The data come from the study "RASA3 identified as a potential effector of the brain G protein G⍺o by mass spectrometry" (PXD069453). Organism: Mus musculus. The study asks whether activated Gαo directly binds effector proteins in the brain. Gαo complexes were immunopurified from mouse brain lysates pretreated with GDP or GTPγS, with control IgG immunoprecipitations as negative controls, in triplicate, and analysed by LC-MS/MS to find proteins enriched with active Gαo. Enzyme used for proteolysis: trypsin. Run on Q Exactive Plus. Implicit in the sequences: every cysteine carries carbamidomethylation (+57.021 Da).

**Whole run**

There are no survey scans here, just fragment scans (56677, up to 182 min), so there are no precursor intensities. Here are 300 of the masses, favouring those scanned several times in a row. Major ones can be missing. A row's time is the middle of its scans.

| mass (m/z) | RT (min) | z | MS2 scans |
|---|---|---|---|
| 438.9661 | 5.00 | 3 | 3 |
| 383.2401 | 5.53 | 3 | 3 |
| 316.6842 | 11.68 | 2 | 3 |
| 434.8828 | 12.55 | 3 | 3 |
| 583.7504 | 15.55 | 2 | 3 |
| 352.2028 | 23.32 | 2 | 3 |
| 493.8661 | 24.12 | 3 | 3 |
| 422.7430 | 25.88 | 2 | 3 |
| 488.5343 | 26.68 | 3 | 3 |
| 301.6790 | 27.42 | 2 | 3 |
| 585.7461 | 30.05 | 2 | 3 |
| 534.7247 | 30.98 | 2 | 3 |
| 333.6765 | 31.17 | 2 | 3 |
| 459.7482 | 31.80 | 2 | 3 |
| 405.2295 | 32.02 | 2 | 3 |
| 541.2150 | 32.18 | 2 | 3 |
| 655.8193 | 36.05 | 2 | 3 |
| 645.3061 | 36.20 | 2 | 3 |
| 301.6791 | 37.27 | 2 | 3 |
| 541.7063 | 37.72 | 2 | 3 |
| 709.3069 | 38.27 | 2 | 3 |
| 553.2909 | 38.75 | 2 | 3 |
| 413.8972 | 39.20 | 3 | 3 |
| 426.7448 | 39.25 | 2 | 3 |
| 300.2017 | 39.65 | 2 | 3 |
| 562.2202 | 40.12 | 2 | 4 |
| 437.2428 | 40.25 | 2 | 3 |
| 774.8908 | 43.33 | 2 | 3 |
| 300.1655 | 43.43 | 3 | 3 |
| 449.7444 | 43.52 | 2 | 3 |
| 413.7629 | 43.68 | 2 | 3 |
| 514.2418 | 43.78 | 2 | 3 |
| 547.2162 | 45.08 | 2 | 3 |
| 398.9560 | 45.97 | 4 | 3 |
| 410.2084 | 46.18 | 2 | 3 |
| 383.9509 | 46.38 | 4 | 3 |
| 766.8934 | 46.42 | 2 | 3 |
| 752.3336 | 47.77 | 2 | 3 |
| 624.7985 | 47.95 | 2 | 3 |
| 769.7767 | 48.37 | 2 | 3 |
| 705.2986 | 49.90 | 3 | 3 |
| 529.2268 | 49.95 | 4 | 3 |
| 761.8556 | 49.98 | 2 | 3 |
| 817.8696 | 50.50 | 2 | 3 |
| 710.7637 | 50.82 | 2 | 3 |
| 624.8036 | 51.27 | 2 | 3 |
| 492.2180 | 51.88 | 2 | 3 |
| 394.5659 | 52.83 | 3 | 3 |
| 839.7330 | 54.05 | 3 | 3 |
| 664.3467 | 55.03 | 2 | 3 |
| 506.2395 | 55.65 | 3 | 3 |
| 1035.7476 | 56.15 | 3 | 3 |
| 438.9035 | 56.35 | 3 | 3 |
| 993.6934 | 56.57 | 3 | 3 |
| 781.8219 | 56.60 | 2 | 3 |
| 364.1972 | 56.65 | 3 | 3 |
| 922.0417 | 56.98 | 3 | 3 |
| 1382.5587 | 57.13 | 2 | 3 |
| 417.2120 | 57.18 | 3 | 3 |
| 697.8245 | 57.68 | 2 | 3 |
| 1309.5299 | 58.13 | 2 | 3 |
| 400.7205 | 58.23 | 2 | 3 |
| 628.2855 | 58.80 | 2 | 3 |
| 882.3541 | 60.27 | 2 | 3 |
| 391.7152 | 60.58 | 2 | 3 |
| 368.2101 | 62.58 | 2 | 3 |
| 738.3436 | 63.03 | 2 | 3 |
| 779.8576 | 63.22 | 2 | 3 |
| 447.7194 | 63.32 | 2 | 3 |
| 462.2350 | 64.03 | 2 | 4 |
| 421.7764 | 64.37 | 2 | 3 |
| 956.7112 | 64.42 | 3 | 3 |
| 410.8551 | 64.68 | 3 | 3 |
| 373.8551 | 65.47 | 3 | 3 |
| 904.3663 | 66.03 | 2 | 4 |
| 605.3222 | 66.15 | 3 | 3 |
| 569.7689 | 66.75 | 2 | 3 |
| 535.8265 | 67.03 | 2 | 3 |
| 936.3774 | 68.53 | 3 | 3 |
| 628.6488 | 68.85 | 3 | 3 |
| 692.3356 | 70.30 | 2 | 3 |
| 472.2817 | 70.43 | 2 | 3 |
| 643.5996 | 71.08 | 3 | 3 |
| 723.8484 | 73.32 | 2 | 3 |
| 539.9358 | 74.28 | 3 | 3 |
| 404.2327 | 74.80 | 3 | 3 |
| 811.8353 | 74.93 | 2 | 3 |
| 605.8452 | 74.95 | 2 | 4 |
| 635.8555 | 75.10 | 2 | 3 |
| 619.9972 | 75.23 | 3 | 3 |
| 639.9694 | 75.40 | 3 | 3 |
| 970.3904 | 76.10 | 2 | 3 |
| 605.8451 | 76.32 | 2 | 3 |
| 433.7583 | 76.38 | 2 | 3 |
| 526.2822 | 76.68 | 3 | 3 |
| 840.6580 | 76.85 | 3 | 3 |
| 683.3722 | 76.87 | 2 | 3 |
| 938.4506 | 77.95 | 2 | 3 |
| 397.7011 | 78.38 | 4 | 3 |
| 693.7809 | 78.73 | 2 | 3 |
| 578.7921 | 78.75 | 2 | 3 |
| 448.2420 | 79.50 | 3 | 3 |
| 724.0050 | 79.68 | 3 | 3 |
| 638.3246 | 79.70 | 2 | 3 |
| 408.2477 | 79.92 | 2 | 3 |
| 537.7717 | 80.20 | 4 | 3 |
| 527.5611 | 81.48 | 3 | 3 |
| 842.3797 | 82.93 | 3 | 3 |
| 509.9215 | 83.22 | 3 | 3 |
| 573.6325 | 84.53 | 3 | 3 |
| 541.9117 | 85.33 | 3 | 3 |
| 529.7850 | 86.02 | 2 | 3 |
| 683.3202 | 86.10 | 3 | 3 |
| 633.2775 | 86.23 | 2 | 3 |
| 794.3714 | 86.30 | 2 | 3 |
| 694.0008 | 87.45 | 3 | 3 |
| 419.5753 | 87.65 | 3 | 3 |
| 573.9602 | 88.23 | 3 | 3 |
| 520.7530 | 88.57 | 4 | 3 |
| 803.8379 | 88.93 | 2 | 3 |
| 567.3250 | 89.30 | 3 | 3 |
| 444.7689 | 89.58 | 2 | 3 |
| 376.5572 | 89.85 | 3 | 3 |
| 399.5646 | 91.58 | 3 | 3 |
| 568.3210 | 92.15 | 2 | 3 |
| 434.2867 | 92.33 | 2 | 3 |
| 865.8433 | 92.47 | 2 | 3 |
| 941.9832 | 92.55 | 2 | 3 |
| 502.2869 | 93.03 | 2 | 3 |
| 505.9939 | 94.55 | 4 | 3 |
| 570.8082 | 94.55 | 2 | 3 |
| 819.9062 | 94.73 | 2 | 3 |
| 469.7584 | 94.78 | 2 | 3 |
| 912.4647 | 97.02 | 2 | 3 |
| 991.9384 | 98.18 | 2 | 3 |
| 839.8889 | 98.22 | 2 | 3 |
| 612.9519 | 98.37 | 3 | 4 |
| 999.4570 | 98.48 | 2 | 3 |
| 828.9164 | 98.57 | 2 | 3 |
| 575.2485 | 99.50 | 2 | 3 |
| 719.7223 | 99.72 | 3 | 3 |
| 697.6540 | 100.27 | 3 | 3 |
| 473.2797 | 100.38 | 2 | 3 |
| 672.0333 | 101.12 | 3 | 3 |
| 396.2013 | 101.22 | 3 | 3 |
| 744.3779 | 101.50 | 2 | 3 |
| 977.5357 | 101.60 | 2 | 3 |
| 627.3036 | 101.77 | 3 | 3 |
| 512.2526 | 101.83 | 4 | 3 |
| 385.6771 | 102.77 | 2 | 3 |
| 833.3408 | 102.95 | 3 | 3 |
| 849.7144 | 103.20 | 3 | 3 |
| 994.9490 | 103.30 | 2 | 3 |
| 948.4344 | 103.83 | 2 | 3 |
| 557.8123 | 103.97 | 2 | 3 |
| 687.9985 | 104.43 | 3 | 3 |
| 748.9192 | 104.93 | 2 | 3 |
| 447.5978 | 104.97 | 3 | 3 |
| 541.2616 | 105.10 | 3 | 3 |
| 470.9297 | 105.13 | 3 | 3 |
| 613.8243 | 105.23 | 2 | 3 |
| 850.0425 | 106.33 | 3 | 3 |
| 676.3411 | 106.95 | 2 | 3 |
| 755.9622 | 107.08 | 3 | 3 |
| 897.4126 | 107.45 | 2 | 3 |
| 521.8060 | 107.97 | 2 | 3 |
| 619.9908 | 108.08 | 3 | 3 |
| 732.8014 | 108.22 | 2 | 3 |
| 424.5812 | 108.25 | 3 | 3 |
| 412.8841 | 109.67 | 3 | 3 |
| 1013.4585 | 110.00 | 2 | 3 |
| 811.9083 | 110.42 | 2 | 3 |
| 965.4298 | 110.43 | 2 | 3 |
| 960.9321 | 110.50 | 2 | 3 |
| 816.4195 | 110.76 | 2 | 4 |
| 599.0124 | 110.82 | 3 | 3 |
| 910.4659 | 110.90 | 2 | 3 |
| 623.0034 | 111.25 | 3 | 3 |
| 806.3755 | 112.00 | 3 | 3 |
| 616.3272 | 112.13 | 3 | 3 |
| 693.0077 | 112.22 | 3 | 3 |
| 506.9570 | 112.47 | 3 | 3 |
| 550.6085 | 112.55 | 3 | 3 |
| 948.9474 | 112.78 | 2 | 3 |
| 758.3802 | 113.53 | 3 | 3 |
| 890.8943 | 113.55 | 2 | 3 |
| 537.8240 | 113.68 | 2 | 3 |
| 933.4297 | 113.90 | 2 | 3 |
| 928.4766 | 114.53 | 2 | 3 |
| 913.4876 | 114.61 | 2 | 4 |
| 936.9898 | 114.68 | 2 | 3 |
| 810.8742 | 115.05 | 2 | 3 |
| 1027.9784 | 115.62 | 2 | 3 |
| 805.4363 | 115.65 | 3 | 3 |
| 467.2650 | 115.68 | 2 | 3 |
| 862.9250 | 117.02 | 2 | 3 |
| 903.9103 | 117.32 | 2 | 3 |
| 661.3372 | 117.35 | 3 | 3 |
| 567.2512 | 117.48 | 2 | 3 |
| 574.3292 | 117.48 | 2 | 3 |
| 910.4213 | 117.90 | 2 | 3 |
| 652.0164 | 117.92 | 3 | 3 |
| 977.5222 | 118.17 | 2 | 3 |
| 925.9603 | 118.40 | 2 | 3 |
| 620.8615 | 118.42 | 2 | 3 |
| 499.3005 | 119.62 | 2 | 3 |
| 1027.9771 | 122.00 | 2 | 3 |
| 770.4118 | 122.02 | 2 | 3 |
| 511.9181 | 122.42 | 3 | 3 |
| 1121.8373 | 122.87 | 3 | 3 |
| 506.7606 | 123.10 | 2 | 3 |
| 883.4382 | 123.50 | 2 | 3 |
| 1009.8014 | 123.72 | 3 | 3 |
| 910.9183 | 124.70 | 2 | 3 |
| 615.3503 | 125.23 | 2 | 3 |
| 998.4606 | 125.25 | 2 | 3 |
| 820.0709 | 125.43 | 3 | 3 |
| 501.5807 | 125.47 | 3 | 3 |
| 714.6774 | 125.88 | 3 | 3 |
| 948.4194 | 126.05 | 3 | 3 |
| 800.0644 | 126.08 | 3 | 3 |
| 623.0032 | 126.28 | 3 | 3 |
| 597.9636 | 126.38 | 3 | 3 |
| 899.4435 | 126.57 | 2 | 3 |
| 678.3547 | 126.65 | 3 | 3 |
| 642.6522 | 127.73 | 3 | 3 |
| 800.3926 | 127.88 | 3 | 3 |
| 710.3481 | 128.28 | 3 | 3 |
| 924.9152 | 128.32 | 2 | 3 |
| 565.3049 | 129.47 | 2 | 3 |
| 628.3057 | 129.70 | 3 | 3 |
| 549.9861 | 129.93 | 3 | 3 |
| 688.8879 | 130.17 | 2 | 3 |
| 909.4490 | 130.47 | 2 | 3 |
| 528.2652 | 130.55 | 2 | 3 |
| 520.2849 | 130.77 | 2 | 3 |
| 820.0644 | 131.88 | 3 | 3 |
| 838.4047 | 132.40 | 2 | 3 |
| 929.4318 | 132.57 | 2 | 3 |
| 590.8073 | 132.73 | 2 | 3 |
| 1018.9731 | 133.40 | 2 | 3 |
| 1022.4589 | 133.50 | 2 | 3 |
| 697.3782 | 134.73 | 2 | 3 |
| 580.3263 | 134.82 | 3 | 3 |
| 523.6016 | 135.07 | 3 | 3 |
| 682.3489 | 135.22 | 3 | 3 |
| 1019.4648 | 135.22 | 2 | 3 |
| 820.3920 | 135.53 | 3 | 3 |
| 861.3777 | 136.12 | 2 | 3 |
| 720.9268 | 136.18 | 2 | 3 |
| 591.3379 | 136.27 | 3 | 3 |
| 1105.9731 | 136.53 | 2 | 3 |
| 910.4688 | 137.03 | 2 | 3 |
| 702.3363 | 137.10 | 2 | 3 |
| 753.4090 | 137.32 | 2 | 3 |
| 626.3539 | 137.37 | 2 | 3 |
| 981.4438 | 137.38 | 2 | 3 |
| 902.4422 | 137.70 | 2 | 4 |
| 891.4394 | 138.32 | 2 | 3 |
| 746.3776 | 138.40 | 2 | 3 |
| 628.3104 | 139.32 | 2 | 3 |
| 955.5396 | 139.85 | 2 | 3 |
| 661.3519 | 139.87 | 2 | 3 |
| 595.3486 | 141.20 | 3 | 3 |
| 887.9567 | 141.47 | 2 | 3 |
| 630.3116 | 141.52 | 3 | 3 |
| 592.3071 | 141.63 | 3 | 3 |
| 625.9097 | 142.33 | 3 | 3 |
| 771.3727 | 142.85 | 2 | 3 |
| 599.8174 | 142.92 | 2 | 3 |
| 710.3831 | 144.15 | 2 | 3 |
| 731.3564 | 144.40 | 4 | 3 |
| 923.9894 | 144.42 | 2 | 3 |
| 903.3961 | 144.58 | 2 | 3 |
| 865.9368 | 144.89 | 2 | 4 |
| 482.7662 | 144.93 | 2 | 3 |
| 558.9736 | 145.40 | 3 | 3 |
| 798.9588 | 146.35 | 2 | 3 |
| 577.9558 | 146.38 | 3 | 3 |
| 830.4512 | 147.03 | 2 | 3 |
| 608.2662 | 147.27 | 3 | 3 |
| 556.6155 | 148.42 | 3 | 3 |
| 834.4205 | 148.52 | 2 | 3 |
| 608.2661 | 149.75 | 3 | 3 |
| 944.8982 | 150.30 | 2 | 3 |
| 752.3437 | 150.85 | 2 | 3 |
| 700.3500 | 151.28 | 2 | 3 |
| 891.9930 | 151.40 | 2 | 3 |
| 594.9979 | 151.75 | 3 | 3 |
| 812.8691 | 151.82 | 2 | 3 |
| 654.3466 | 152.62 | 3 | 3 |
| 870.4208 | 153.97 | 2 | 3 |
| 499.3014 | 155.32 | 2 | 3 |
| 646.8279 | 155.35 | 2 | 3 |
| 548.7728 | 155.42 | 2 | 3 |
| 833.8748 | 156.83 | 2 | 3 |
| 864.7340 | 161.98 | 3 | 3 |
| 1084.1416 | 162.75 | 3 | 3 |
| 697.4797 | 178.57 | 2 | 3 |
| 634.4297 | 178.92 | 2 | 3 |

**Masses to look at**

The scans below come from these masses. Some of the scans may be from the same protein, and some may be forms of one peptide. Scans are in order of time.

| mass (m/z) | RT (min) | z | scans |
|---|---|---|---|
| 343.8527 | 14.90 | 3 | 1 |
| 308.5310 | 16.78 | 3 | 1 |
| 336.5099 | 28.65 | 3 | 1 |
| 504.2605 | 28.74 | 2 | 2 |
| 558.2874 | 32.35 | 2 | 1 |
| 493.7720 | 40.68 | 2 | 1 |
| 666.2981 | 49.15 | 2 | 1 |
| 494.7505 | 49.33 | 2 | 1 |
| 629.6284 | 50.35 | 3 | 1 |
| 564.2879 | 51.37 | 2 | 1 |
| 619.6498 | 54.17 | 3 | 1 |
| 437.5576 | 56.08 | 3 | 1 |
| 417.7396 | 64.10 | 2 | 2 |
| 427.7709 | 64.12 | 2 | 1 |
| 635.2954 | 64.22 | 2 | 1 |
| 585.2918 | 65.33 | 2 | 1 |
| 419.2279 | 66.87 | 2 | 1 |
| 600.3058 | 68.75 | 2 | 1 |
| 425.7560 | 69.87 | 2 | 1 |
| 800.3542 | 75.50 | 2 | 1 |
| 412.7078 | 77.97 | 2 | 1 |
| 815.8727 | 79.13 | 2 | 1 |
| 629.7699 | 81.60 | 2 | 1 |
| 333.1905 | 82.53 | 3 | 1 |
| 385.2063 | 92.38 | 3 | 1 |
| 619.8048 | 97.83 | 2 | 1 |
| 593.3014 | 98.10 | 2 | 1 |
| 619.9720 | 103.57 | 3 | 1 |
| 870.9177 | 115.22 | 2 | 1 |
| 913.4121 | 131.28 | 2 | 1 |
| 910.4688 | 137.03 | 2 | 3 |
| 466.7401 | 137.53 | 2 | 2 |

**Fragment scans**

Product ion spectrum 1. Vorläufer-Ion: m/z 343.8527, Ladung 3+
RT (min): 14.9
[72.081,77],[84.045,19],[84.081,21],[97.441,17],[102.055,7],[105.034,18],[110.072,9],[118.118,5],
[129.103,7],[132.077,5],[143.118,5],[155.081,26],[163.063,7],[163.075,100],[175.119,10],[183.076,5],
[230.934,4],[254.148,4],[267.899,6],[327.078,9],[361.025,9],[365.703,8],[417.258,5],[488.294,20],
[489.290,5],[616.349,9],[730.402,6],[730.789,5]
Proposed sequence: EAVNQANKR
Posterior probability: 99%
Protein: Glutamate receptor ionotropic, NMDA 1 (Grin1, P35438)
Annotation:
- y1, 175.119
- y3, 417.258
- y4, 488.294
- y5, 616.349
- y6, 730.402
- y6^2, 365.703
- b2-H2O, 183.076
- a1, 102.055
- imm. V, 72.081
- imm. E-H2O, 84.045
- imm. K-NH3, 84.081

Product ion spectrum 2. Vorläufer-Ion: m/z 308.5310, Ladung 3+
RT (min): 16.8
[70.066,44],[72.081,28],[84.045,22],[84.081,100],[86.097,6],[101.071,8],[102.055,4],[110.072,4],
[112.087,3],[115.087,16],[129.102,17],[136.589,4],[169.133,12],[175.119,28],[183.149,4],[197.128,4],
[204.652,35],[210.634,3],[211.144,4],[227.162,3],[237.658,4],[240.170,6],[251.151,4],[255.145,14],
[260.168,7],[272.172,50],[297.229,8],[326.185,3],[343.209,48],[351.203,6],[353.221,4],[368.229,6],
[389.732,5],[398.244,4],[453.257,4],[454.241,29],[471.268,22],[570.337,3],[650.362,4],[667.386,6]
Proposed sequence: KKPVQAPR
Posterior probability: 99%
Protein: Solute carrier family 12 member 5 (Slc12a5, Q91V14)
Annotation:
- y1, 175.119
- y2, 272.172
- y2^2, 136.589
- y3, 343.209
- y4, 471.268
- y5, 570.337
- y6, 667.386
- y7^2, 398.244
- b2^2, 129.102
- b4^2, 227.162
- y2-NH3, 255.145
- y3-NH3, 326.185
- y4-H2O, 453.257
- y4-NH3, 454.241
- y6-NH3, 650.362
- y7-NH3^2, 389.732
- b2-NH3, 240.170
- internal PV-CO, 169.133
- internal PV, 197.128
- imm. P, 70.066
- imm. V, 72.081
- imm. Q-NH3, 84.045
- imm. K-NH3, 84.081
- imm. Q, 101.071
- imm. R-NH3, 112.087

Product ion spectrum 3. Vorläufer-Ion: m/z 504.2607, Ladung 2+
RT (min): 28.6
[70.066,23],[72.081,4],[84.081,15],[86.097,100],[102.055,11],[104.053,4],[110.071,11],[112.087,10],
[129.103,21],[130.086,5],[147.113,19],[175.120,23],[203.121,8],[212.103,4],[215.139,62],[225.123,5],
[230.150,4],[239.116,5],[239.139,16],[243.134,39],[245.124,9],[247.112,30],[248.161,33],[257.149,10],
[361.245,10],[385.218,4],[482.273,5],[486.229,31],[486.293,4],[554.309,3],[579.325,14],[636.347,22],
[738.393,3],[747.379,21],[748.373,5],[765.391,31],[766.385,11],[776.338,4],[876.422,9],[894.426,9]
Proposed sequence: LEEGPPHTK
Posterior probability: 99%
Protein: Solute carrier family 12 member 5 (Slc12a5, Q91V14) (or a close relative)
Annotation:
- y1, 147.113
- y2, 248.161
- y3, 385.218
- y4, 482.273
- y5, 579.325
- y6, 636.347
- y7, 765.391
- y8, 894.426
- b2, 243.134
- y1-H2O, 129.103
- y1-NH3, 130.086
- y2-H2O, 230.150
- y7-H2O, 747.379
- y8-H2O, 876.422
- b2-H2O, 225.123
- a2, 215.139
- internal HT, 239.116
- imm. P, 70.066
- imm. K-NH3, 84.081
- imm. L/I, 86.097
- imm. E, 102.055
- imm. H, 110.071

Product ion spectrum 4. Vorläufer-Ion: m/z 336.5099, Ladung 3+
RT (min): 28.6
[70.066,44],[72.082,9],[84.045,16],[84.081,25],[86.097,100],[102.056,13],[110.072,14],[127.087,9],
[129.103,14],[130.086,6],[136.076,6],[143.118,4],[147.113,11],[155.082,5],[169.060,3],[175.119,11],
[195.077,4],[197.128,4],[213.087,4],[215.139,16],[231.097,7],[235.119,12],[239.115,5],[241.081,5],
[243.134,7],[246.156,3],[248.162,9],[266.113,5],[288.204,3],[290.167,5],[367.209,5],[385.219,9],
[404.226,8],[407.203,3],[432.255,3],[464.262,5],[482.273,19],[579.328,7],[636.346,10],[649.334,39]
Same neutral mass as scan 3, at another charge and at about the same time. The peaks in common include that scan's b2, y1, y2, y3, y4, y5 and y6.
Proposed sequence: LEEGPPHTK
Posterior probability: 99%
Protein: Solute carrier family 12 member 5 (Slc12a5, Q91V14) (or a close relative)
Annotation:
- y1, 147.113
- y2, 248.162
- y3, 385.219
- y4, 482.273
- y5, 579.328
- y5^2, 290.167
- y6, 636.346
- b2, 243.134
- y1-H2O, 129.103
- y1-NH3, 130.086
- y3-H2O, 367.209
- y4-H2O, 464.262
- a2, 215.139
- internal GP-CO, 127.087
- internal GP, 155.082
- internal PH, 235.119
- internal HT, 239.115
- imm. P, 70.066
- imm. E-H2O, 84.045
- imm. K-NH3, 84.081
- imm. L/I, 86.097
- imm. E, 102.056
- imm. H, 110.072

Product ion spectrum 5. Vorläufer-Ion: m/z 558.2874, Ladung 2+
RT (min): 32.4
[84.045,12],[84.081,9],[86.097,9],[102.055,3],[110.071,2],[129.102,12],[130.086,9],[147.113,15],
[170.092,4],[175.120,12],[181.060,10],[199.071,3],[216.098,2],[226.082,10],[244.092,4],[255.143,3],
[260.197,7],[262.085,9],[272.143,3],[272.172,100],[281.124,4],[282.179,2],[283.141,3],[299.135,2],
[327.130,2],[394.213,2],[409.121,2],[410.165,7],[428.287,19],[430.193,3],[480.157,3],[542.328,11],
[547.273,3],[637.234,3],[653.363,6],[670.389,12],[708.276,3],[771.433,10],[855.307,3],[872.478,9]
Proposed sequence: ENTTQNPALK
Posterior probability: 99%
Protein: FAD synthase (Flad1, Q8R123)
Annotation:
- y1, 147.113
- y2, 260.197
- y4, 428.287
- y5, 542.328
- y6, 670.389
- y7, 771.433
- y8, 872.478
- b2, 244.092
- y1-H2O, 129.102
- y1-NH3, 130.086
- y6-NH3, 653.363
- b2-H2O, 226.082
- b3-H2O, 327.130
- a1, 102.055
- a2, 216.098
- internal PAL, 282.179
- internal NPA, 283.141
- imm. E-H2O, 84.045
- imm. K-NH3, 84.081
- imm. L/I, 86.097

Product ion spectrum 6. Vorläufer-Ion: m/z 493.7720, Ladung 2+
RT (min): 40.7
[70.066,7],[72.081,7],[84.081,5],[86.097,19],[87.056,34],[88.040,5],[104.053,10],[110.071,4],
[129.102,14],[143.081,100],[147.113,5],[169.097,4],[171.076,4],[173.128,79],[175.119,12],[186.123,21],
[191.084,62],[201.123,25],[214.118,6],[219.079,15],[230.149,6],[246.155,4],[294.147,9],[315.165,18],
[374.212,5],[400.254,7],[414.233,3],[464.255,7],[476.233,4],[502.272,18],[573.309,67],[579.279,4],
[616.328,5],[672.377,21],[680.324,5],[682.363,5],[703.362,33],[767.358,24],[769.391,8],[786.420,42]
Proposed sequence: SLNVAQQAR
Posterior probability: 99%
Protein: Myotubularin-related protein 9 (Mtmr9, Q9Z2D0)
Annotation:
- y1, 175.119
- y2, 246.155
- y3, 374.212
- y4, 502.272
- y5, 573.309
- y6, 672.377
- y7, 786.420
- b2, 201.123
- b3, 315.165
- b4, 414.233
- y7-NH3, 769.391
- a2, 173.128
- internal NV-CO, 186.123
- internal NV, 214.118
- imm. V, 72.081
- imm. L/I, 86.097
- imm. N, 87.056
Apparently also in the isolation window: SMSTDGLM(ox)K [z=2] - y1 147.113, b2 219.079, y2 294.147, y4 464.255, y5 579.279, y6 680.324, y7 767.358

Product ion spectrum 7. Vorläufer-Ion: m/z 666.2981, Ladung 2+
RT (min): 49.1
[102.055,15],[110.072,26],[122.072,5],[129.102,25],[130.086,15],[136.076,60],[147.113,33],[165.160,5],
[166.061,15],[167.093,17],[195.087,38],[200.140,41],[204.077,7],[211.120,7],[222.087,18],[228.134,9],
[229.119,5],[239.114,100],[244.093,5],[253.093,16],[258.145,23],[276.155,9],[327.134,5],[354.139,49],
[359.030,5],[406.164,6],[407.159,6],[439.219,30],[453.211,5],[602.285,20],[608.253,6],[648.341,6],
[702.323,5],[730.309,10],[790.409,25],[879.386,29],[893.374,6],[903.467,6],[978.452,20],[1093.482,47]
Proposed sequence: THDVGGYYYEK
Posterior probability: 99%
Protein: Microtubule-associated protein 1B (Map1b, P14873)
Annotation:
- y1, 147.113
- y2, 276.155
- y3, 439.219
- y4, 602.285
- y7, 879.386
- y8, 978.452
- y9, 1093.482
- b2, 239.114
- b3, 354.139
- b4, 453.211
- b7, 730.309
- b8, 893.374
- y1-H2O, 129.102
- y1-NH3, 130.086
- y2-H2O, 258.145
- a2, 211.120
- a7, 702.323
- internal HD, 253.093
- internal YY, 327.134
- imm. E, 102.055
- imm. H, 110.072
- imm. Y, 136.076

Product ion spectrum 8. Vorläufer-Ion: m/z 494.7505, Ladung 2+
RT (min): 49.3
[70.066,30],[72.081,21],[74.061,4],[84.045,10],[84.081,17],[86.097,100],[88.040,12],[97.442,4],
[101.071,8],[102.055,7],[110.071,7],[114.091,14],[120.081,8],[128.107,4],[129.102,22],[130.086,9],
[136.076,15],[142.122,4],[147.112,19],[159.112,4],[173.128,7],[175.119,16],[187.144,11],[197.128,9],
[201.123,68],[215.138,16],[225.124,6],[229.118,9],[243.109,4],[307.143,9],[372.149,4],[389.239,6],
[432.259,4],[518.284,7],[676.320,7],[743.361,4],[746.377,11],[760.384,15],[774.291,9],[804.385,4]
Proposed sequence: DLNQEIEK
Posterior probability: 70%
Protein: Leucine zipper protein 1 (Luzp1, Q8R4U7), if the peptide is right
Annotation:
- y1, 147.112
- y3, 389.239
- y4, 518.284
- y6, 760.384
- b2, 229.118
- y1-H2O, 129.102
- y1-NH3, 130.086
- y6-NH3, 743.361
- a1, 88.040
- a2, 201.123
- internal NQ, 243.109
- internal NQE, 372.149
- imm. E-H2O, 84.045
- imm. K-NH3, 84.081
- imm. L/I, 86.097
- imm. Q, 101.071
- imm. E, 102.055

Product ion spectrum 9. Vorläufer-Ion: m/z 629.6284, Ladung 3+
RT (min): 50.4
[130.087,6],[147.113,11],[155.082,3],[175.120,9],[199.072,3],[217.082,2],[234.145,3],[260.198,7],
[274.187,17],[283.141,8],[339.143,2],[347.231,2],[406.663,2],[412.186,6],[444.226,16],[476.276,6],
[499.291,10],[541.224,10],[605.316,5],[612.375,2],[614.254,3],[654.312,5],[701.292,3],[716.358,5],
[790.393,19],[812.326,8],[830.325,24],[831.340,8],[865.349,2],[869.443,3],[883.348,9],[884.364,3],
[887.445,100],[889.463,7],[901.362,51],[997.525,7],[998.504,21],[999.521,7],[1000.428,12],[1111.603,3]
Proposed sequence: GSHGTSSSEAVPGQEELSK
Posterior probability: 99%
Protein: Rab11 family-interacting protein 5 (Rab11fip5, Q8R361)
Annotation:
- y1, 147.113
- y2, 234.145
- y3, 347.231
- y4, 476.276
- y5, 605.316
- y7, 790.393
- y8, 887.445
- y8^2, 444.226
- b4, 339.143
- b7, 614.254
- b8, 701.292
- b9, 830.325
- b10, 901.362
- b11, 1000.428
- y1-NH3, 130.087
- y6-NH3, 716.358
- y8-H2O, 869.443
- b9-H2O, 812.326
- b9-H2O^2, 406.663
- b10-H2O, 883.348
- internal PG, 155.082
- internal SE-H2O, 199.072
- internal SE, 217.082
- internal PGQ, 283.141
- internal PGQE, 412.186
- internal PGQEE, 541.224
- internal PGQEEL, 654.312

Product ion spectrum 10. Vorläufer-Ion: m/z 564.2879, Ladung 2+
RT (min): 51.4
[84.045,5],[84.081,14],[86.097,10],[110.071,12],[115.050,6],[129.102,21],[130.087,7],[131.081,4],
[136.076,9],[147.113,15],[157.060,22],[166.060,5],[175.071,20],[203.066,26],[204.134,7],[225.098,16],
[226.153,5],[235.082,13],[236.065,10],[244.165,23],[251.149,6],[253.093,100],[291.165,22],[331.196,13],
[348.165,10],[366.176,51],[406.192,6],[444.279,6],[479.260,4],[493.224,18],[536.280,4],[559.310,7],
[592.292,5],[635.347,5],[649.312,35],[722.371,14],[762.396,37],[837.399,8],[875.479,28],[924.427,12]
Proposed sequence: DHLLGVSDSGK
Posterior probability: 99%
Protein: Guanine deaminase (Gda, Q9R111)
Annotation:
- y1, 147.113
- y2, 204.134
- y3, 291.165
- y4, 406.192
- y5, 493.224
- y6, 592.292
- y7, 649.312
- y8, 762.396
- y9, 875.479
- b2, 253.093
- b3, 366.176
- b4, 479.260
- b5, 536.280
- b6, 635.347
- b8, 837.399
- y1-H2O, 129.102
- y1-NH3, 130.087
- b2-H2O, 235.082
- b3-H2O, 348.165
- a2, 225.098
- internal HL, 251.149
- imm. K-NH3, 84.081
- imm. L/I, 86.097
- imm. H, 110.071
Apparently also in the isolation window: SDSDYDLSPK [z=2] - b2 203.066, y2 244.165, y3 331.196, y4 444.279, y5 559.310, y6 722.371, y8 924.427

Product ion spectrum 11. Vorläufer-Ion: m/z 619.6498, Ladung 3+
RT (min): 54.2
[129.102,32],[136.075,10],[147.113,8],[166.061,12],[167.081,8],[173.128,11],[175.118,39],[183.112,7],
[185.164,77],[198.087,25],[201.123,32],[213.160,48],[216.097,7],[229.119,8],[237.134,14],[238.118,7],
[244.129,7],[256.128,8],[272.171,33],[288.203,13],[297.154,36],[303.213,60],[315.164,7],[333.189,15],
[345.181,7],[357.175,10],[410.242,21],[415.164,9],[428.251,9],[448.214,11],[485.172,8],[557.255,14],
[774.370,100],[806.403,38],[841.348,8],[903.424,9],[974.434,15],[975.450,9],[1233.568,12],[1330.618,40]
Proposed sequence: LVNTVPSATAEPGDSDKR
Posterior probability: 90%
Protein: Probable cysteine--tRNA ligase, mitochondrial (Cars2, Q8BYM8)
Annotation:
- y1, 175.118
- y2, 303.213
- y7, 774.370
- y8, 903.424
- y12, 1233.568
- y13, 1330.618
- b2, 213.160
- b4, 428.251
- b4-H2O, 410.242
- a2, 185.164
- internal TV-CO, 173.128
- internal TV-H2O, 183.112
- internal NT-H2O, 198.087
- internal TV, 201.123
- internal NT, 216.097
- internal PSA-H2O, 238.118
- internal DK, 244.129
- internal PSA, 256.128
- internal VNT-H2O, 297.154
- internal VNT, 315.164
- internal PSAT, 357.175
- internal PSATAE, 557.255

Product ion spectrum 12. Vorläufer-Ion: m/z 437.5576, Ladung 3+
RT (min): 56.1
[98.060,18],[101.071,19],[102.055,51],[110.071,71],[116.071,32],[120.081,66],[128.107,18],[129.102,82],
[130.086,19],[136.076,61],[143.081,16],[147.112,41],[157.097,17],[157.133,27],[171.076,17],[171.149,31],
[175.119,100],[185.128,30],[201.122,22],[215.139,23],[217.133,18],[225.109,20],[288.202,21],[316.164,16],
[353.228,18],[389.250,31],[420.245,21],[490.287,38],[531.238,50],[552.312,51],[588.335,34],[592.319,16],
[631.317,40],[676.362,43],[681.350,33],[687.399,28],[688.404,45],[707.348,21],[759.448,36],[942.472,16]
Proposed sequence: KASEDVEYTLR
Posterior probability: 99%
Protein: Proton myo-inositol cotransporter (Slc2a13, Q3UHK1)
Annotation:
- y1, 175.119
- y2, 288.202
- y3, 389.250
- y4, 552.312
- y5, 681.350
- b5, 531.238
- imm. E, 102.055
- imm. Y, 136.076

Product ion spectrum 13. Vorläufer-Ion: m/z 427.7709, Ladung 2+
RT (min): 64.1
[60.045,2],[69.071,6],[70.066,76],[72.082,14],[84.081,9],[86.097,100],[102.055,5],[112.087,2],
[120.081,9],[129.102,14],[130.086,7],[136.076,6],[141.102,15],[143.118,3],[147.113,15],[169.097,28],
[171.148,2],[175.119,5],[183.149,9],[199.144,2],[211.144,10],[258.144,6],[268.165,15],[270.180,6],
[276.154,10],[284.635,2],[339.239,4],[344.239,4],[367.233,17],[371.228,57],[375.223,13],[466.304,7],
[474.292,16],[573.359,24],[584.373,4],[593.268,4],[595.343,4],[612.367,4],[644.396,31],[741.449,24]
Proposed sequence: IPAVVVEK
Posterior probability: 99%
Protein: Cytoplasmic dynein 1 light intermediate chain 1 (Dync1li1, Q8R1Q8)
Annotation:
- y1, 147.113
- y2, 276.154
- y3, 375.223
- y4, 474.292
- y5, 573.359
- y6, 644.396
- y7, 741.449
- y7^2, 371.228
- b2, 211.144
- y1-H2O, 129.102
- y1-NH3, 130.086
- y2-H2O, 258.144
- a2, 183.149
- internal PA-CO, 141.102
- internal PA, 169.097
- internal VV-CO, 171.148
- internal VV, 199.144
- internal PAV, 268.165
- internal AVV, 270.180
- internal PAVV, 367.233
- internal PAVVV, 466.304
- internal PAVVVE, 595.343
- imm. P, 70.066
- imm. V, 72.082
- imm. K-NH3, 84.081
- imm. L/I, 86.097
- imm. E, 102.055

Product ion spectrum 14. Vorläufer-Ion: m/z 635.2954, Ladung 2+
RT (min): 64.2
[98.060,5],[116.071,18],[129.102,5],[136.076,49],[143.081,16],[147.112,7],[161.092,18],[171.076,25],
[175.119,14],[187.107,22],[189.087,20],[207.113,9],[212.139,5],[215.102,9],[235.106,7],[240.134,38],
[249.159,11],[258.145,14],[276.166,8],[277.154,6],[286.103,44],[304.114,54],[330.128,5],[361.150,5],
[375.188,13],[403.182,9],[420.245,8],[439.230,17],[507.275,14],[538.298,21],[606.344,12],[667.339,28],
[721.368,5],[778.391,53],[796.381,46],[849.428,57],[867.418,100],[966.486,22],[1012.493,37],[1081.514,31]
Proposed sequence: STDVAEEVYTR
Posterior probability: 90%
Protein: Guanine deaminase (Gda, Q9R111)
Annotation:
- y1, 175.119
- y2, 276.166
- y3, 439.230
- y4, 538.298
- y5, 667.339
- y6, 796.381
- y7, 867.418
- y8, 966.486
- y9, 1081.514
- b2, 189.087
- b3, 304.114
- b4, 403.182
- b2-H2O, 171.076
- b3-H2O, 286.103
- a2, 161.092
- a4, 375.188
- internal DV-CO, 187.107
- internal DV, 215.102
- internal AEE, 330.128
- imm. Y, 136.076

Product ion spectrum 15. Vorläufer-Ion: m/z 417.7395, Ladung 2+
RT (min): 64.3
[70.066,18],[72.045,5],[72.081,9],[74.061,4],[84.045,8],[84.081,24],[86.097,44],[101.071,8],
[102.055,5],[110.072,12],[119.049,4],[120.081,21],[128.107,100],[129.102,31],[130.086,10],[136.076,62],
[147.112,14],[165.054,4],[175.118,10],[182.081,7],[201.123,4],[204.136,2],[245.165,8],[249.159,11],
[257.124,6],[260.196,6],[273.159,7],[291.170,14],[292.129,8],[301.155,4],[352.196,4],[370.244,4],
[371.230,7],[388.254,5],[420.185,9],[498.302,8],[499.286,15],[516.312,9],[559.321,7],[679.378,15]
Proposed sequence: (ac)-LYGAQIK
Posterior probability: 90%
Protein: CBY1-interacting BAR domain-containing protein 2 (Cibar2, Q3V2J0)
Annotation:
- y1, 147.112
- y2, 260.196
- y3, 388.254
- y5, 516.312
- y6, 679.378
- y1-H2O, 129.102
- y1-NH3, 130.086
- y3-H2O, 370.244
- y3-NH3, 371.230
- y5-NH3, 499.286
- b2-H2O, 301.155
- a1, 128.107
- a2, 291.170
- internal GAQ, 257.124
- internal YGA, 292.129
- internal YGAQ, 420.185
- imm. Q-NH3, 84.045
- imm. K-NH3, 84.081
- imm. L/I, 86.097
- imm. Q, 101.071
- imm. Y, 136.076

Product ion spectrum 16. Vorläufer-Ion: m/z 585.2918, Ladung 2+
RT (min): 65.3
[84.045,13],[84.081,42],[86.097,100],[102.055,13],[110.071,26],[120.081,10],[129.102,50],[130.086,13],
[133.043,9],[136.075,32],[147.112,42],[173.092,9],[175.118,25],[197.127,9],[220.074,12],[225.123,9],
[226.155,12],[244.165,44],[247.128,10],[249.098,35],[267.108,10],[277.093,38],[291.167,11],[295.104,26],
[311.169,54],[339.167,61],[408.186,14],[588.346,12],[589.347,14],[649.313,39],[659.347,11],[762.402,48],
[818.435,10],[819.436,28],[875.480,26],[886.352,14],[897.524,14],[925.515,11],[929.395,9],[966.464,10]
Against scan 10, this peptide measures about 42.01 Da heavier. The peaks in common include that scan's y1, y3, y7, y8 and y9. Shifted by that mass: that scan's b2 to 295.104, b3 to 408.186.
Proposed sequence: (ac)-DHLLGVSDSGK
Posterior probability: 85%
Protein: Guanine deaminase (Gda, Q9R111)
Annotation:
- y1, 147.112
- y3, 291.167
- y7, 649.313
- y8, 762.402
- y9, 875.480
- b2, 295.104
- b3, 408.186
- b9, 966.464
- y1-H2O, 129.102
- y1-NH3, 130.086
- b2-H2O, 277.093
- b6-H2O, 659.347
- a2, 267.108
- imm. K-NH3, 84.081
- imm. L/I, 86.097
- imm. H, 110.071

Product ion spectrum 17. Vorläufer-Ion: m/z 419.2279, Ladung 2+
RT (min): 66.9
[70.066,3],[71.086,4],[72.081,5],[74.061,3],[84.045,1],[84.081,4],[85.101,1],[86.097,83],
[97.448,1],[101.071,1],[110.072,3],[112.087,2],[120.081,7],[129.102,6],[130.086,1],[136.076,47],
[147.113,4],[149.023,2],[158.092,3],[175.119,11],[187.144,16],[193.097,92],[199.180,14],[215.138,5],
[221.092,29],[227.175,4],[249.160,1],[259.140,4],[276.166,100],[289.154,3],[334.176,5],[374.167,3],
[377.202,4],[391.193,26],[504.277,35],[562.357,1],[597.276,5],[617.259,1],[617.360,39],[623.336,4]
Proposed sequence: GYLIDTR
Posterior probability: 99%
Protein: Myotubularin-related protein 9 (Mtmr9, Q9Z2D0)
Annotation:
- y1, 175.119
- y2, 276.166
- y3, 391.193
- y4, 504.277
- y5, 617.360
- b2, 221.092
- b3, 334.176
- y1-NH3, 158.092
- y2-NH3, 259.140
- y3-NH3, 374.167
- a2, 193.097
- internal LI-CO, 199.180
- internal LI, 227.175
- imm. T, 74.061
- imm. L/I, 86.097
- imm. R-NH3, 112.087
- imm. Y, 136.076

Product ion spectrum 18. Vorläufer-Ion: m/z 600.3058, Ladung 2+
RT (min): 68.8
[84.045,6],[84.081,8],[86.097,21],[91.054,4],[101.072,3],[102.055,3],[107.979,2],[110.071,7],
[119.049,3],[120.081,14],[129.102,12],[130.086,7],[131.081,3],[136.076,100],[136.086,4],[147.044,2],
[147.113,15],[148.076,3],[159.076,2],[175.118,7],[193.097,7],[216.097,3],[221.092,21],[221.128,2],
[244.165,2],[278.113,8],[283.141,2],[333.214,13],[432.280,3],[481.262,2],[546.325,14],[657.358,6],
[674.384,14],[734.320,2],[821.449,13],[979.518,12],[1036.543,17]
Proposed sequence: YGGTFQNVSVK
Posterior probability: 99%
Protein: AP-2 complex subunit alpha-2 (Ap2a2, P17427)
Annotation:
- y1, 147.113
- y3, 333.214
- y4, 432.280
- y5, 546.325
- y6, 674.384
- y7, 821.449
- y9, 979.518
- y10, 1036.543
- b2, 221.092
- b3, 278.113
- y1-H2O, 129.102
- y1-NH3, 130.086
- y6-NH3, 657.358
- y9-H2O^2, 481.262
- a2, 193.097
- internal GT-CO, 131.081
- internal GT, 159.076
- internal GGT, 216.097
- imm. Q-NH3, 84.045
- imm. K-NH3, 84.081
- imm. Q, 101.072
- imm. F, 120.081
- imm. Y, 136.076

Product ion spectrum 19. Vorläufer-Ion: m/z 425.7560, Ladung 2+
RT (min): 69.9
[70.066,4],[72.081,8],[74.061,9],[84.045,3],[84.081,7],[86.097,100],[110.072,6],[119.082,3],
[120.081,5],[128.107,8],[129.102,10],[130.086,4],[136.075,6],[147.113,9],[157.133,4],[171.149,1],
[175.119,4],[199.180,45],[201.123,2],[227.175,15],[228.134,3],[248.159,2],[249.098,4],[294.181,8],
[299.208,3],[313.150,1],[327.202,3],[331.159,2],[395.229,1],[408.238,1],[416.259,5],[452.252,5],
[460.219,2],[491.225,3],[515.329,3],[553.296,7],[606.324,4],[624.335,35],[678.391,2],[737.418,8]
Proposed sequence: LLATGTFK
Posterior probability: 99%
Protein: Period circadian protein homolog 1 (Per1, O35973)
Annotation:
- y1, 147.113
- y2, 294.181
- y3, 395.229
- y4, 452.252
- y5, 553.296
- y6, 624.335
- y7, 737.418
- b2, 227.175
- y1-H2O, 129.102
- y1-NH3, 130.086
- y6-H2O, 606.324
- a2, 199.180
- internal ATGT, 331.159
- imm. T, 74.061
- imm. K-NH3, 84.081
- imm. L/I, 86.097
- imm. F, 120.081

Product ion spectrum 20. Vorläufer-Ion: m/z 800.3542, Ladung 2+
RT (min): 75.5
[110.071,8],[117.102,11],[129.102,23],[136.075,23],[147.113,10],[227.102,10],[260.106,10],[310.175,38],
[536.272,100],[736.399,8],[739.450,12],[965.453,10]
Proposed sequence: VCM(ox)DLNDTVPEYK
Posterior probability: 99%
Protein: Guanine deaminase (Gda, Q9R111)
Annotation:
- y1, 147.113
- y2, 310.175
- y4, 536.272
- y8, 965.453
- b2, 260.106
- y1-H2O, 129.102
- internal PE, 227.102
- imm. Y, 136.075

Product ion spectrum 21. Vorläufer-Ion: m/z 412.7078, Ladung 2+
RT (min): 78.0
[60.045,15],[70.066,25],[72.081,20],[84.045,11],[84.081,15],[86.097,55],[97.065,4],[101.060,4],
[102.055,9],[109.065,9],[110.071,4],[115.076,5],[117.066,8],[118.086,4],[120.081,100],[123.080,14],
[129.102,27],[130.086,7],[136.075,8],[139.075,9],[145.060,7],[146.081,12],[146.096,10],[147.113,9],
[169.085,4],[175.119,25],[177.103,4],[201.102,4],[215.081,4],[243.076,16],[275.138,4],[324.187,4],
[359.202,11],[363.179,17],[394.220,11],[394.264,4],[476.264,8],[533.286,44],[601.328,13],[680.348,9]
Proposed sequence: SGFGIGMR
Posterior probability: 99%
Protein: Glutamate receptor ionotropic, NMDA 1 (Grin1, P35438)
Annotation:
- y1, 175.119
- y3, 363.179
- y4, 476.264
- y5, 533.286
- y6, 680.348
- b2, 145.060
- a1, 60.045
- a2, 117.066
- imm. L/I, 86.097
- imm. F, 120.081

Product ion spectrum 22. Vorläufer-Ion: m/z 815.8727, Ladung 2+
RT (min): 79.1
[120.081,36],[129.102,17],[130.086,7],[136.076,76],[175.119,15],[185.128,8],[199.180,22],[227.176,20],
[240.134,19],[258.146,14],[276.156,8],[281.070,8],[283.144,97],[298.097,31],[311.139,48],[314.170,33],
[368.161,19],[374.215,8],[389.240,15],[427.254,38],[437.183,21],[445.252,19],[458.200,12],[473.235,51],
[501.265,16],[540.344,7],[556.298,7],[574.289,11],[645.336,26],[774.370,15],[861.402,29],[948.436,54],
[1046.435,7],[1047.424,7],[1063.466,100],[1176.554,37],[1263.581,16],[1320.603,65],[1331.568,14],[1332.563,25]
Proposed sequence: YFGSIDSSEAEAGAAR
Posterior probability: 99%
Protein: Period circadian protein homolog 1 (Per1, O35973)
Annotation:
- y1, 175.119
- y4, 374.215
- y5, 445.252
- y6, 574.289
- y7, 645.336
- y8, 774.370
- y9, 861.402
- y10, 948.436
- y11, 1063.466
- y12, 1176.554
- y13, 1263.581
- y14, 1320.603
- b2, 311.139
- b3, 368.161
- y11-NH3, 1046.435
- b4-H2O, 437.183
- a2, 283.144
- internal GSI-H2O, 240.134
- internal GSI, 258.146
- imm. F, 120.081
- imm. Y, 136.076

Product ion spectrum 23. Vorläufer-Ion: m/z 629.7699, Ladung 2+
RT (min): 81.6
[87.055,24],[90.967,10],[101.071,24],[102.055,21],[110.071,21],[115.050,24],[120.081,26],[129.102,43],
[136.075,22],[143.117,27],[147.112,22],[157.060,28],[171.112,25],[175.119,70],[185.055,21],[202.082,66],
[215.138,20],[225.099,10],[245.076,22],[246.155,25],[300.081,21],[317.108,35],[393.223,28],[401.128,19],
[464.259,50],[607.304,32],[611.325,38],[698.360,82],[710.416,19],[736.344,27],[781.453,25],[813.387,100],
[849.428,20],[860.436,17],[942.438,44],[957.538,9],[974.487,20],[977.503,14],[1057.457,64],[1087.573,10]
Proposed sequence: SNDEDSFAFAR
Posterior probability: 99%
Protein: Cystathionine beta-synthase (Cbs, Q91WT9)
Annotation:
- y1, 175.119
- y2, 246.155
- y3, 393.223
- y4, 464.259
- y5, 611.325
- y6, 698.360
- y7, 813.387
- y9, 1057.457
- b2, 202.082
- b3, 317.108
- b2-NH3, 185.055
- b3-NH3, 300.081
- internal DE, 245.076
- imm. N, 87.055
- imm. E, 102.055
- imm. F, 120.081

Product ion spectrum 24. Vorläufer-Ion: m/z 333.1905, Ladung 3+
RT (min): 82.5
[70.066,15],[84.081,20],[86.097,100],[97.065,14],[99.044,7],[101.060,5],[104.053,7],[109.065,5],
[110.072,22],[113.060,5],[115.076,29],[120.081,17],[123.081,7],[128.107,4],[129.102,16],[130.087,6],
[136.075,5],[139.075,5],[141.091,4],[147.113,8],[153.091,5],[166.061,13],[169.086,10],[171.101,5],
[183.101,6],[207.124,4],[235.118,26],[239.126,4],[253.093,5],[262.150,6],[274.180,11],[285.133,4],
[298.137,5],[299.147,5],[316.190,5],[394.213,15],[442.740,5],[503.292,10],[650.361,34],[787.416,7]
Proposed sequence: LPHFQLSR
Posterior probability: 99%
Protein: Transmembrane protein 33 (Tmem33, Q9CR67)
Annotation:
- y2, 262.150
- y4, 503.292
- y5, 650.361
- y6, 787.416
- y6^2, 394.213
- y7^2, 442.740
- internal PH-CO, 207.124
- internal PH, 235.118
- internal HF, 285.133
- imm. P, 70.066
- imm. L/I, 86.097
- imm. H, 110.072
- imm. F, 120.081

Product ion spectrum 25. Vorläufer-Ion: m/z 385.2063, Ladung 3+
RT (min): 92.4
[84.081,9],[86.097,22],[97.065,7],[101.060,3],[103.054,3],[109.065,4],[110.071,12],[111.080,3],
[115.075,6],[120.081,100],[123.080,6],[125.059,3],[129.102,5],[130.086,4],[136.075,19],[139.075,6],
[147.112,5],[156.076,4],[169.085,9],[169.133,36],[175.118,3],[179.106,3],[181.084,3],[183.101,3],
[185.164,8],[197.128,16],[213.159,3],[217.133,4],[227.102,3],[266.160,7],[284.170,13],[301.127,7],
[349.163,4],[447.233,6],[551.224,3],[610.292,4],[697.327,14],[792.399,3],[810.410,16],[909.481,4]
Proposed sequence: FPVLSYYHK
Posterior probability: 99%
Protein: Myotubularin-related protein 9 (Mtmr9, Q9Z2D0)
Annotation:
- y1, 147.112
- y2, 284.170
- y3, 447.233
- y4, 610.292
- y5, 697.327
- y6, 810.410
- y7, 909.481
- y1-H2O, 129.102
- y1-NH3, 130.086
- y2-H2O, 266.160
- y6-H2O, 792.399
- a2, 217.133
- internal PV-CO, 169.133
- internal VL-CO, 185.164
- internal PV, 197.128
- internal VL, 213.159
- internal YH, 301.127
- internal SYYH, 551.224
- imm. K-NH3, 84.081
- imm. L/I, 86.097
- imm. H, 110.071
- imm. F, 120.081
- imm. Y, 136.075

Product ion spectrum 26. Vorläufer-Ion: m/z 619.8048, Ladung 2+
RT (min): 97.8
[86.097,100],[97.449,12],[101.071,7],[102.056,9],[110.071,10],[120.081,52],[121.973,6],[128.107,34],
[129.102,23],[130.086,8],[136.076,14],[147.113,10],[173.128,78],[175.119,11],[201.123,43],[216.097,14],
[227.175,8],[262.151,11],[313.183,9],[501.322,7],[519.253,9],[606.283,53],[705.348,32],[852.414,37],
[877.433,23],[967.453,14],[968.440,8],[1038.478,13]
Proposed sequence: SIADFVSGAESR
Posterior probability: 99%
Protein: Noelin-3 (Olfm3, P63056)
Annotation:
- y1, 175.119
- y2, 262.151
- y5, 519.253
- y6, 606.283
- y7, 705.348
- y8, 852.414
- y9, 967.453
- y10, 1038.478
- b2, 201.123
- a2, 173.128
- internal SGA, 216.097
- imm. L/I, 86.097
- imm. E, 102.056
- imm. F, 120.081

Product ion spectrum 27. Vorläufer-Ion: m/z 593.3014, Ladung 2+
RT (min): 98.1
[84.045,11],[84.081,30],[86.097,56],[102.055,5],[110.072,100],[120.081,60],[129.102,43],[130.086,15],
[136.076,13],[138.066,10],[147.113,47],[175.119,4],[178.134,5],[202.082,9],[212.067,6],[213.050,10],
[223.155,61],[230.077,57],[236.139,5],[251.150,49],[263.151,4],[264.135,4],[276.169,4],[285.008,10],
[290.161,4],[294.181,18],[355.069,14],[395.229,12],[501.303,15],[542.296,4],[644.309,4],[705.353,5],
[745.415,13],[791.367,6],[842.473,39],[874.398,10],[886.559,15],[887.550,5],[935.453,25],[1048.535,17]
Proposed sequence: HLTEYFTFK
Posterior probability: 99%
Protein: Protein phosphatase 3 catalytic subunit alpha (Ppp3ca, P63328) (or a close relative)
Annotation:
- y1, 147.113
- y2, 294.181
- y3, 395.229
- y4, 542.296
- y5, 705.353
- y7, 935.453
- y8, 1048.535
- b2, 251.150
- b5, 644.309
- b6, 791.367
- y1-H2O, 129.102
- y1-NH3, 130.086
- y2-H2O, 276.169
- a2, 223.155
- imm. E-H2O, 84.045
- imm. K-NH3, 84.081
- imm. L/I, 86.097
- imm. E, 102.055
- imm. H, 110.072
- imm. F, 120.081
- imm. Y, 136.076

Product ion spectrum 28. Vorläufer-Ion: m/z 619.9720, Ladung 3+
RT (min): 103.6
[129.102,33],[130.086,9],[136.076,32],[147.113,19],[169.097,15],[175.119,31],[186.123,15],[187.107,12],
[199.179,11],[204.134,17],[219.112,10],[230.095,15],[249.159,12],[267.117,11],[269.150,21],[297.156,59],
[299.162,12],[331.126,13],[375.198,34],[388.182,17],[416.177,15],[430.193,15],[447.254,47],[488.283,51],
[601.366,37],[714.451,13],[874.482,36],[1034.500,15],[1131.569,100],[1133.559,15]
Proposed sequence: VSDGAPAQPCCLLIAER via the M+1 peak
Posterior probability: 99%
Protein: Period circadian protein homolog 1 (Per1, O35973)
Annotation:
- y1, 175.119
- y3, 375.198
- y4, 488.283
- y5, 601.366
- y6, 714.451
- y7, 874.482
- y9, 1131.569
- b2, 187.107
- b5, 430.193
- b2-H2O, 169.097
- internal PAQ, 297.156
- internal SDGA, 331.126

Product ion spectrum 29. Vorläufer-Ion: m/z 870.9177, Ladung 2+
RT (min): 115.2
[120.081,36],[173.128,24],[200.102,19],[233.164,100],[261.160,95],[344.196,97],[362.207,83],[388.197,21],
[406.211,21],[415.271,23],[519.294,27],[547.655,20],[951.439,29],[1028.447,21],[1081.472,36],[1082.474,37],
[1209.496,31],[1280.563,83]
Proposed sequence: IFTVAQMDDNSIQMK
Posterior probability: 90%
Protein: Solute carrier family 12 member 5 (Slc12a5, Q91V14) (or a close relative)
Annotation:
- y3, 406.211
- y4, 519.294
- y9, 1081.472
- y11, 1280.563
- b2, 261.160
- b3, 362.207
- b3-H2O, 344.196
- a2, 233.164
- internal AQ, 200.102
- imm. F, 120.081
- y9 13C, 1082.474

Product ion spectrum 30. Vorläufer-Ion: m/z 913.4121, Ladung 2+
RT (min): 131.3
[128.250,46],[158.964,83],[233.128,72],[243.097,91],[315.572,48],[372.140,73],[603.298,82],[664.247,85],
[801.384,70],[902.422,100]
Proposed sequence: (ac)-AEEYEFLTPMEEAPK
Posterior probability: 40%
Protein: Rho GDP-dissociation inhibitor 1 (Arhgdia, Q99PT1), if the peptide is right
Annotation:
- y7, 801.384
- y8, 902.422
- b2, 243.097
- b3, 372.140
- b5, 664.247

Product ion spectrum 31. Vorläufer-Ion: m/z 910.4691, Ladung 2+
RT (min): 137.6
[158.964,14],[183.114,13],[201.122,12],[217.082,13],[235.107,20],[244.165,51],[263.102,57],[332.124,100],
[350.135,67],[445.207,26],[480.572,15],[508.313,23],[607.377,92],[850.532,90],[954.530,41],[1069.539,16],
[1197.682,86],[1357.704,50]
Proposed sequence: DFSICPSYPPTVIVPK
Posterior probability: 90%
Protein: Myotubularin-related protein 9 (Mtmr9, Q9Z2D0)
Annotation:
- y2, 244.165
- y8, 850.532
- y11, 1197.682
- y12, 1357.704
- b2, 263.102
- b3, 350.135
- b3-H2O, 332.124
- b4-H2O, 445.207
- a2, 235.107
- internal SI-H2O, 183.114
- internal SI, 201.122
- internal PPTVI, 508.313
- internal PPTVIV, 607.377

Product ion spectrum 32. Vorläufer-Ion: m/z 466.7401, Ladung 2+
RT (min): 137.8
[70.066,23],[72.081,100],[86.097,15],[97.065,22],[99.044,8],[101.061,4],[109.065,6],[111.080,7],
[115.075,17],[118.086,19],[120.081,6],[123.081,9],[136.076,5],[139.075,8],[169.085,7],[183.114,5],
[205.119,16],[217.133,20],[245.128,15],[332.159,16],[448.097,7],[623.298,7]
Proposed sequence: (pyro)-QVVPFSSSV
Posterior probability: 90%
Protein: Guanine deaminase (Gda, Q9R111)
Annotation:
- y1, 118.086
- y2, 205.119
- y6, 623.298
- a2, 183.114
- internal PF-CO, 217.133
- internal PF, 245.128
- internal PFS, 332.159
- imm. P, 70.066
- imm. V, 72.081
- imm. F, 120.081

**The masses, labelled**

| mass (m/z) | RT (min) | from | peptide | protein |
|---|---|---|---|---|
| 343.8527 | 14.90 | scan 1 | EAVNQANKR | Grin1 |
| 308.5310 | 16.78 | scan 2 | KKPVQAPR | Slc12a5 |
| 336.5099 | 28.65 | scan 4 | LEEGPPHTK | Slc12a5 (or a close relative) |
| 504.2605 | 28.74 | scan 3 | LEEGPPHTK | Slc12a5 (or a close relative) |
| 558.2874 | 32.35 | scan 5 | ENTTQNPALK | Flad1 |
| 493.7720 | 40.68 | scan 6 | SLNVAQQAR | Mtmr9 |
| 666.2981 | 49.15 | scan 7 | THDVGGYYYEK | Map1b |
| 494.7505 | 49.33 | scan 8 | DLNQEIEK (uncertain) | Luzp1, if the peptide is right |
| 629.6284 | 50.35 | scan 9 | GSHGTSSSEAVPGQEELSK | Rab11fip5 |
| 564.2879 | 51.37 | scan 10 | DHLLGVSDSGK | Gda |
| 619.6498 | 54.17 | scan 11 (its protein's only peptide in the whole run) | LVNTVPSATAEPGDSDKR | Cars2 (rests on one peptide) |
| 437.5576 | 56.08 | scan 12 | KASEDVEYTLR | Slc2a13 |
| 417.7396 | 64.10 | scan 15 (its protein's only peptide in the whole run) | (ac)-LYGAQIK | Cibar2 (rests on one peptide) |
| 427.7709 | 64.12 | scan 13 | IPAVVVEK | Dync1li1 |
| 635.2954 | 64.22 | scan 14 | STDVAEEVYTR | Gda |
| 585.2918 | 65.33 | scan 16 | (ac)-DHLLGVSDSGK | Gda |
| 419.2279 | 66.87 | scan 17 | GYLIDTR | Mtmr9 |
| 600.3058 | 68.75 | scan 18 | YGGTFQNVSVK | Ap2a2 |
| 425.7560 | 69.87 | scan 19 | LLATGTFK | Per1 |
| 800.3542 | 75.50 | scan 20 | VCM(ox)DLNDTVPEYK | Gda |
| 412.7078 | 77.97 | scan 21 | SGFGIGMR | Grin1 |
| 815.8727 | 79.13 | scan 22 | YFGSIDSSEAEAGAAR | Per1 |
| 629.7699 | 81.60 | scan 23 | SNDEDSFAFAR | Cbs |
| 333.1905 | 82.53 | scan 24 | LPHFQLSR | Tmem33 |
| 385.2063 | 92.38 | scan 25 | FPVLSYYHK | Mtmr9 |
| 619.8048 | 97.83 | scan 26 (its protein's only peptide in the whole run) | SIADFVSGAESR | Olfm3 (rests on one peptide) |
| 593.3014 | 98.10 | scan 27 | HLTEYFTFK | Ppp3ca (or a close relative) |
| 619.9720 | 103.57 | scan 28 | VSDGAPAQPCCLLIAER via the M+1 peak | Per1 |
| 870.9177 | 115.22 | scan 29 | IFTVAQMDDNSIQMK | Slc12a5 (or a close relative) |
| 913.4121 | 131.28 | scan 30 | (ac)-AEEYEFLTPMEEAPK (only a guess) | Arhgdia, if the peptide is right |
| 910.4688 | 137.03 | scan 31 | DFSICPSYPPTVIVPK | Mtmr9 |
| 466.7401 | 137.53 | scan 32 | (pyro)-QVVPFSSSV | Gda |

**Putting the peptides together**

- Scans 1 and 21: 2 peptides of Glutamate receptor ionotropic, NMDA 1 (Grin1, P35438). These scans cover residues 44-52 and 756-763 of its 938 residues.
- Scans 2, 3, 4 and 29: 3 peptides of Solute carrier family 12 member 5 (Slc12a5, Q91V14). These scans cover residues 112-119, 683-691 and 881-895 of its 1138 residues. 2 of the peptides could also come from a close relative.
- Scans 6, 17, 25 and 31: 4 peptides of Myotubularin-related protein 9 (Mtmr9, Q9Z2D0). These scans cover residues 151-166, 185-193 and 231-246 of its 545 residues.
- Scans 10, 14, 16, 20 and 32: 4 peptides of Guanine deaminase (Gda, Q9R111). These scans cover residues 31-41, 116-126, 169-181 and 446-454 of its 454 residues.
- Scans 19, 22 and 28: 3 peptides of Period circadian protein homolog 1 (Per1, O35973). These scans cover residues 327-343, 577-584 and 1096-1111 of its 1291 residues.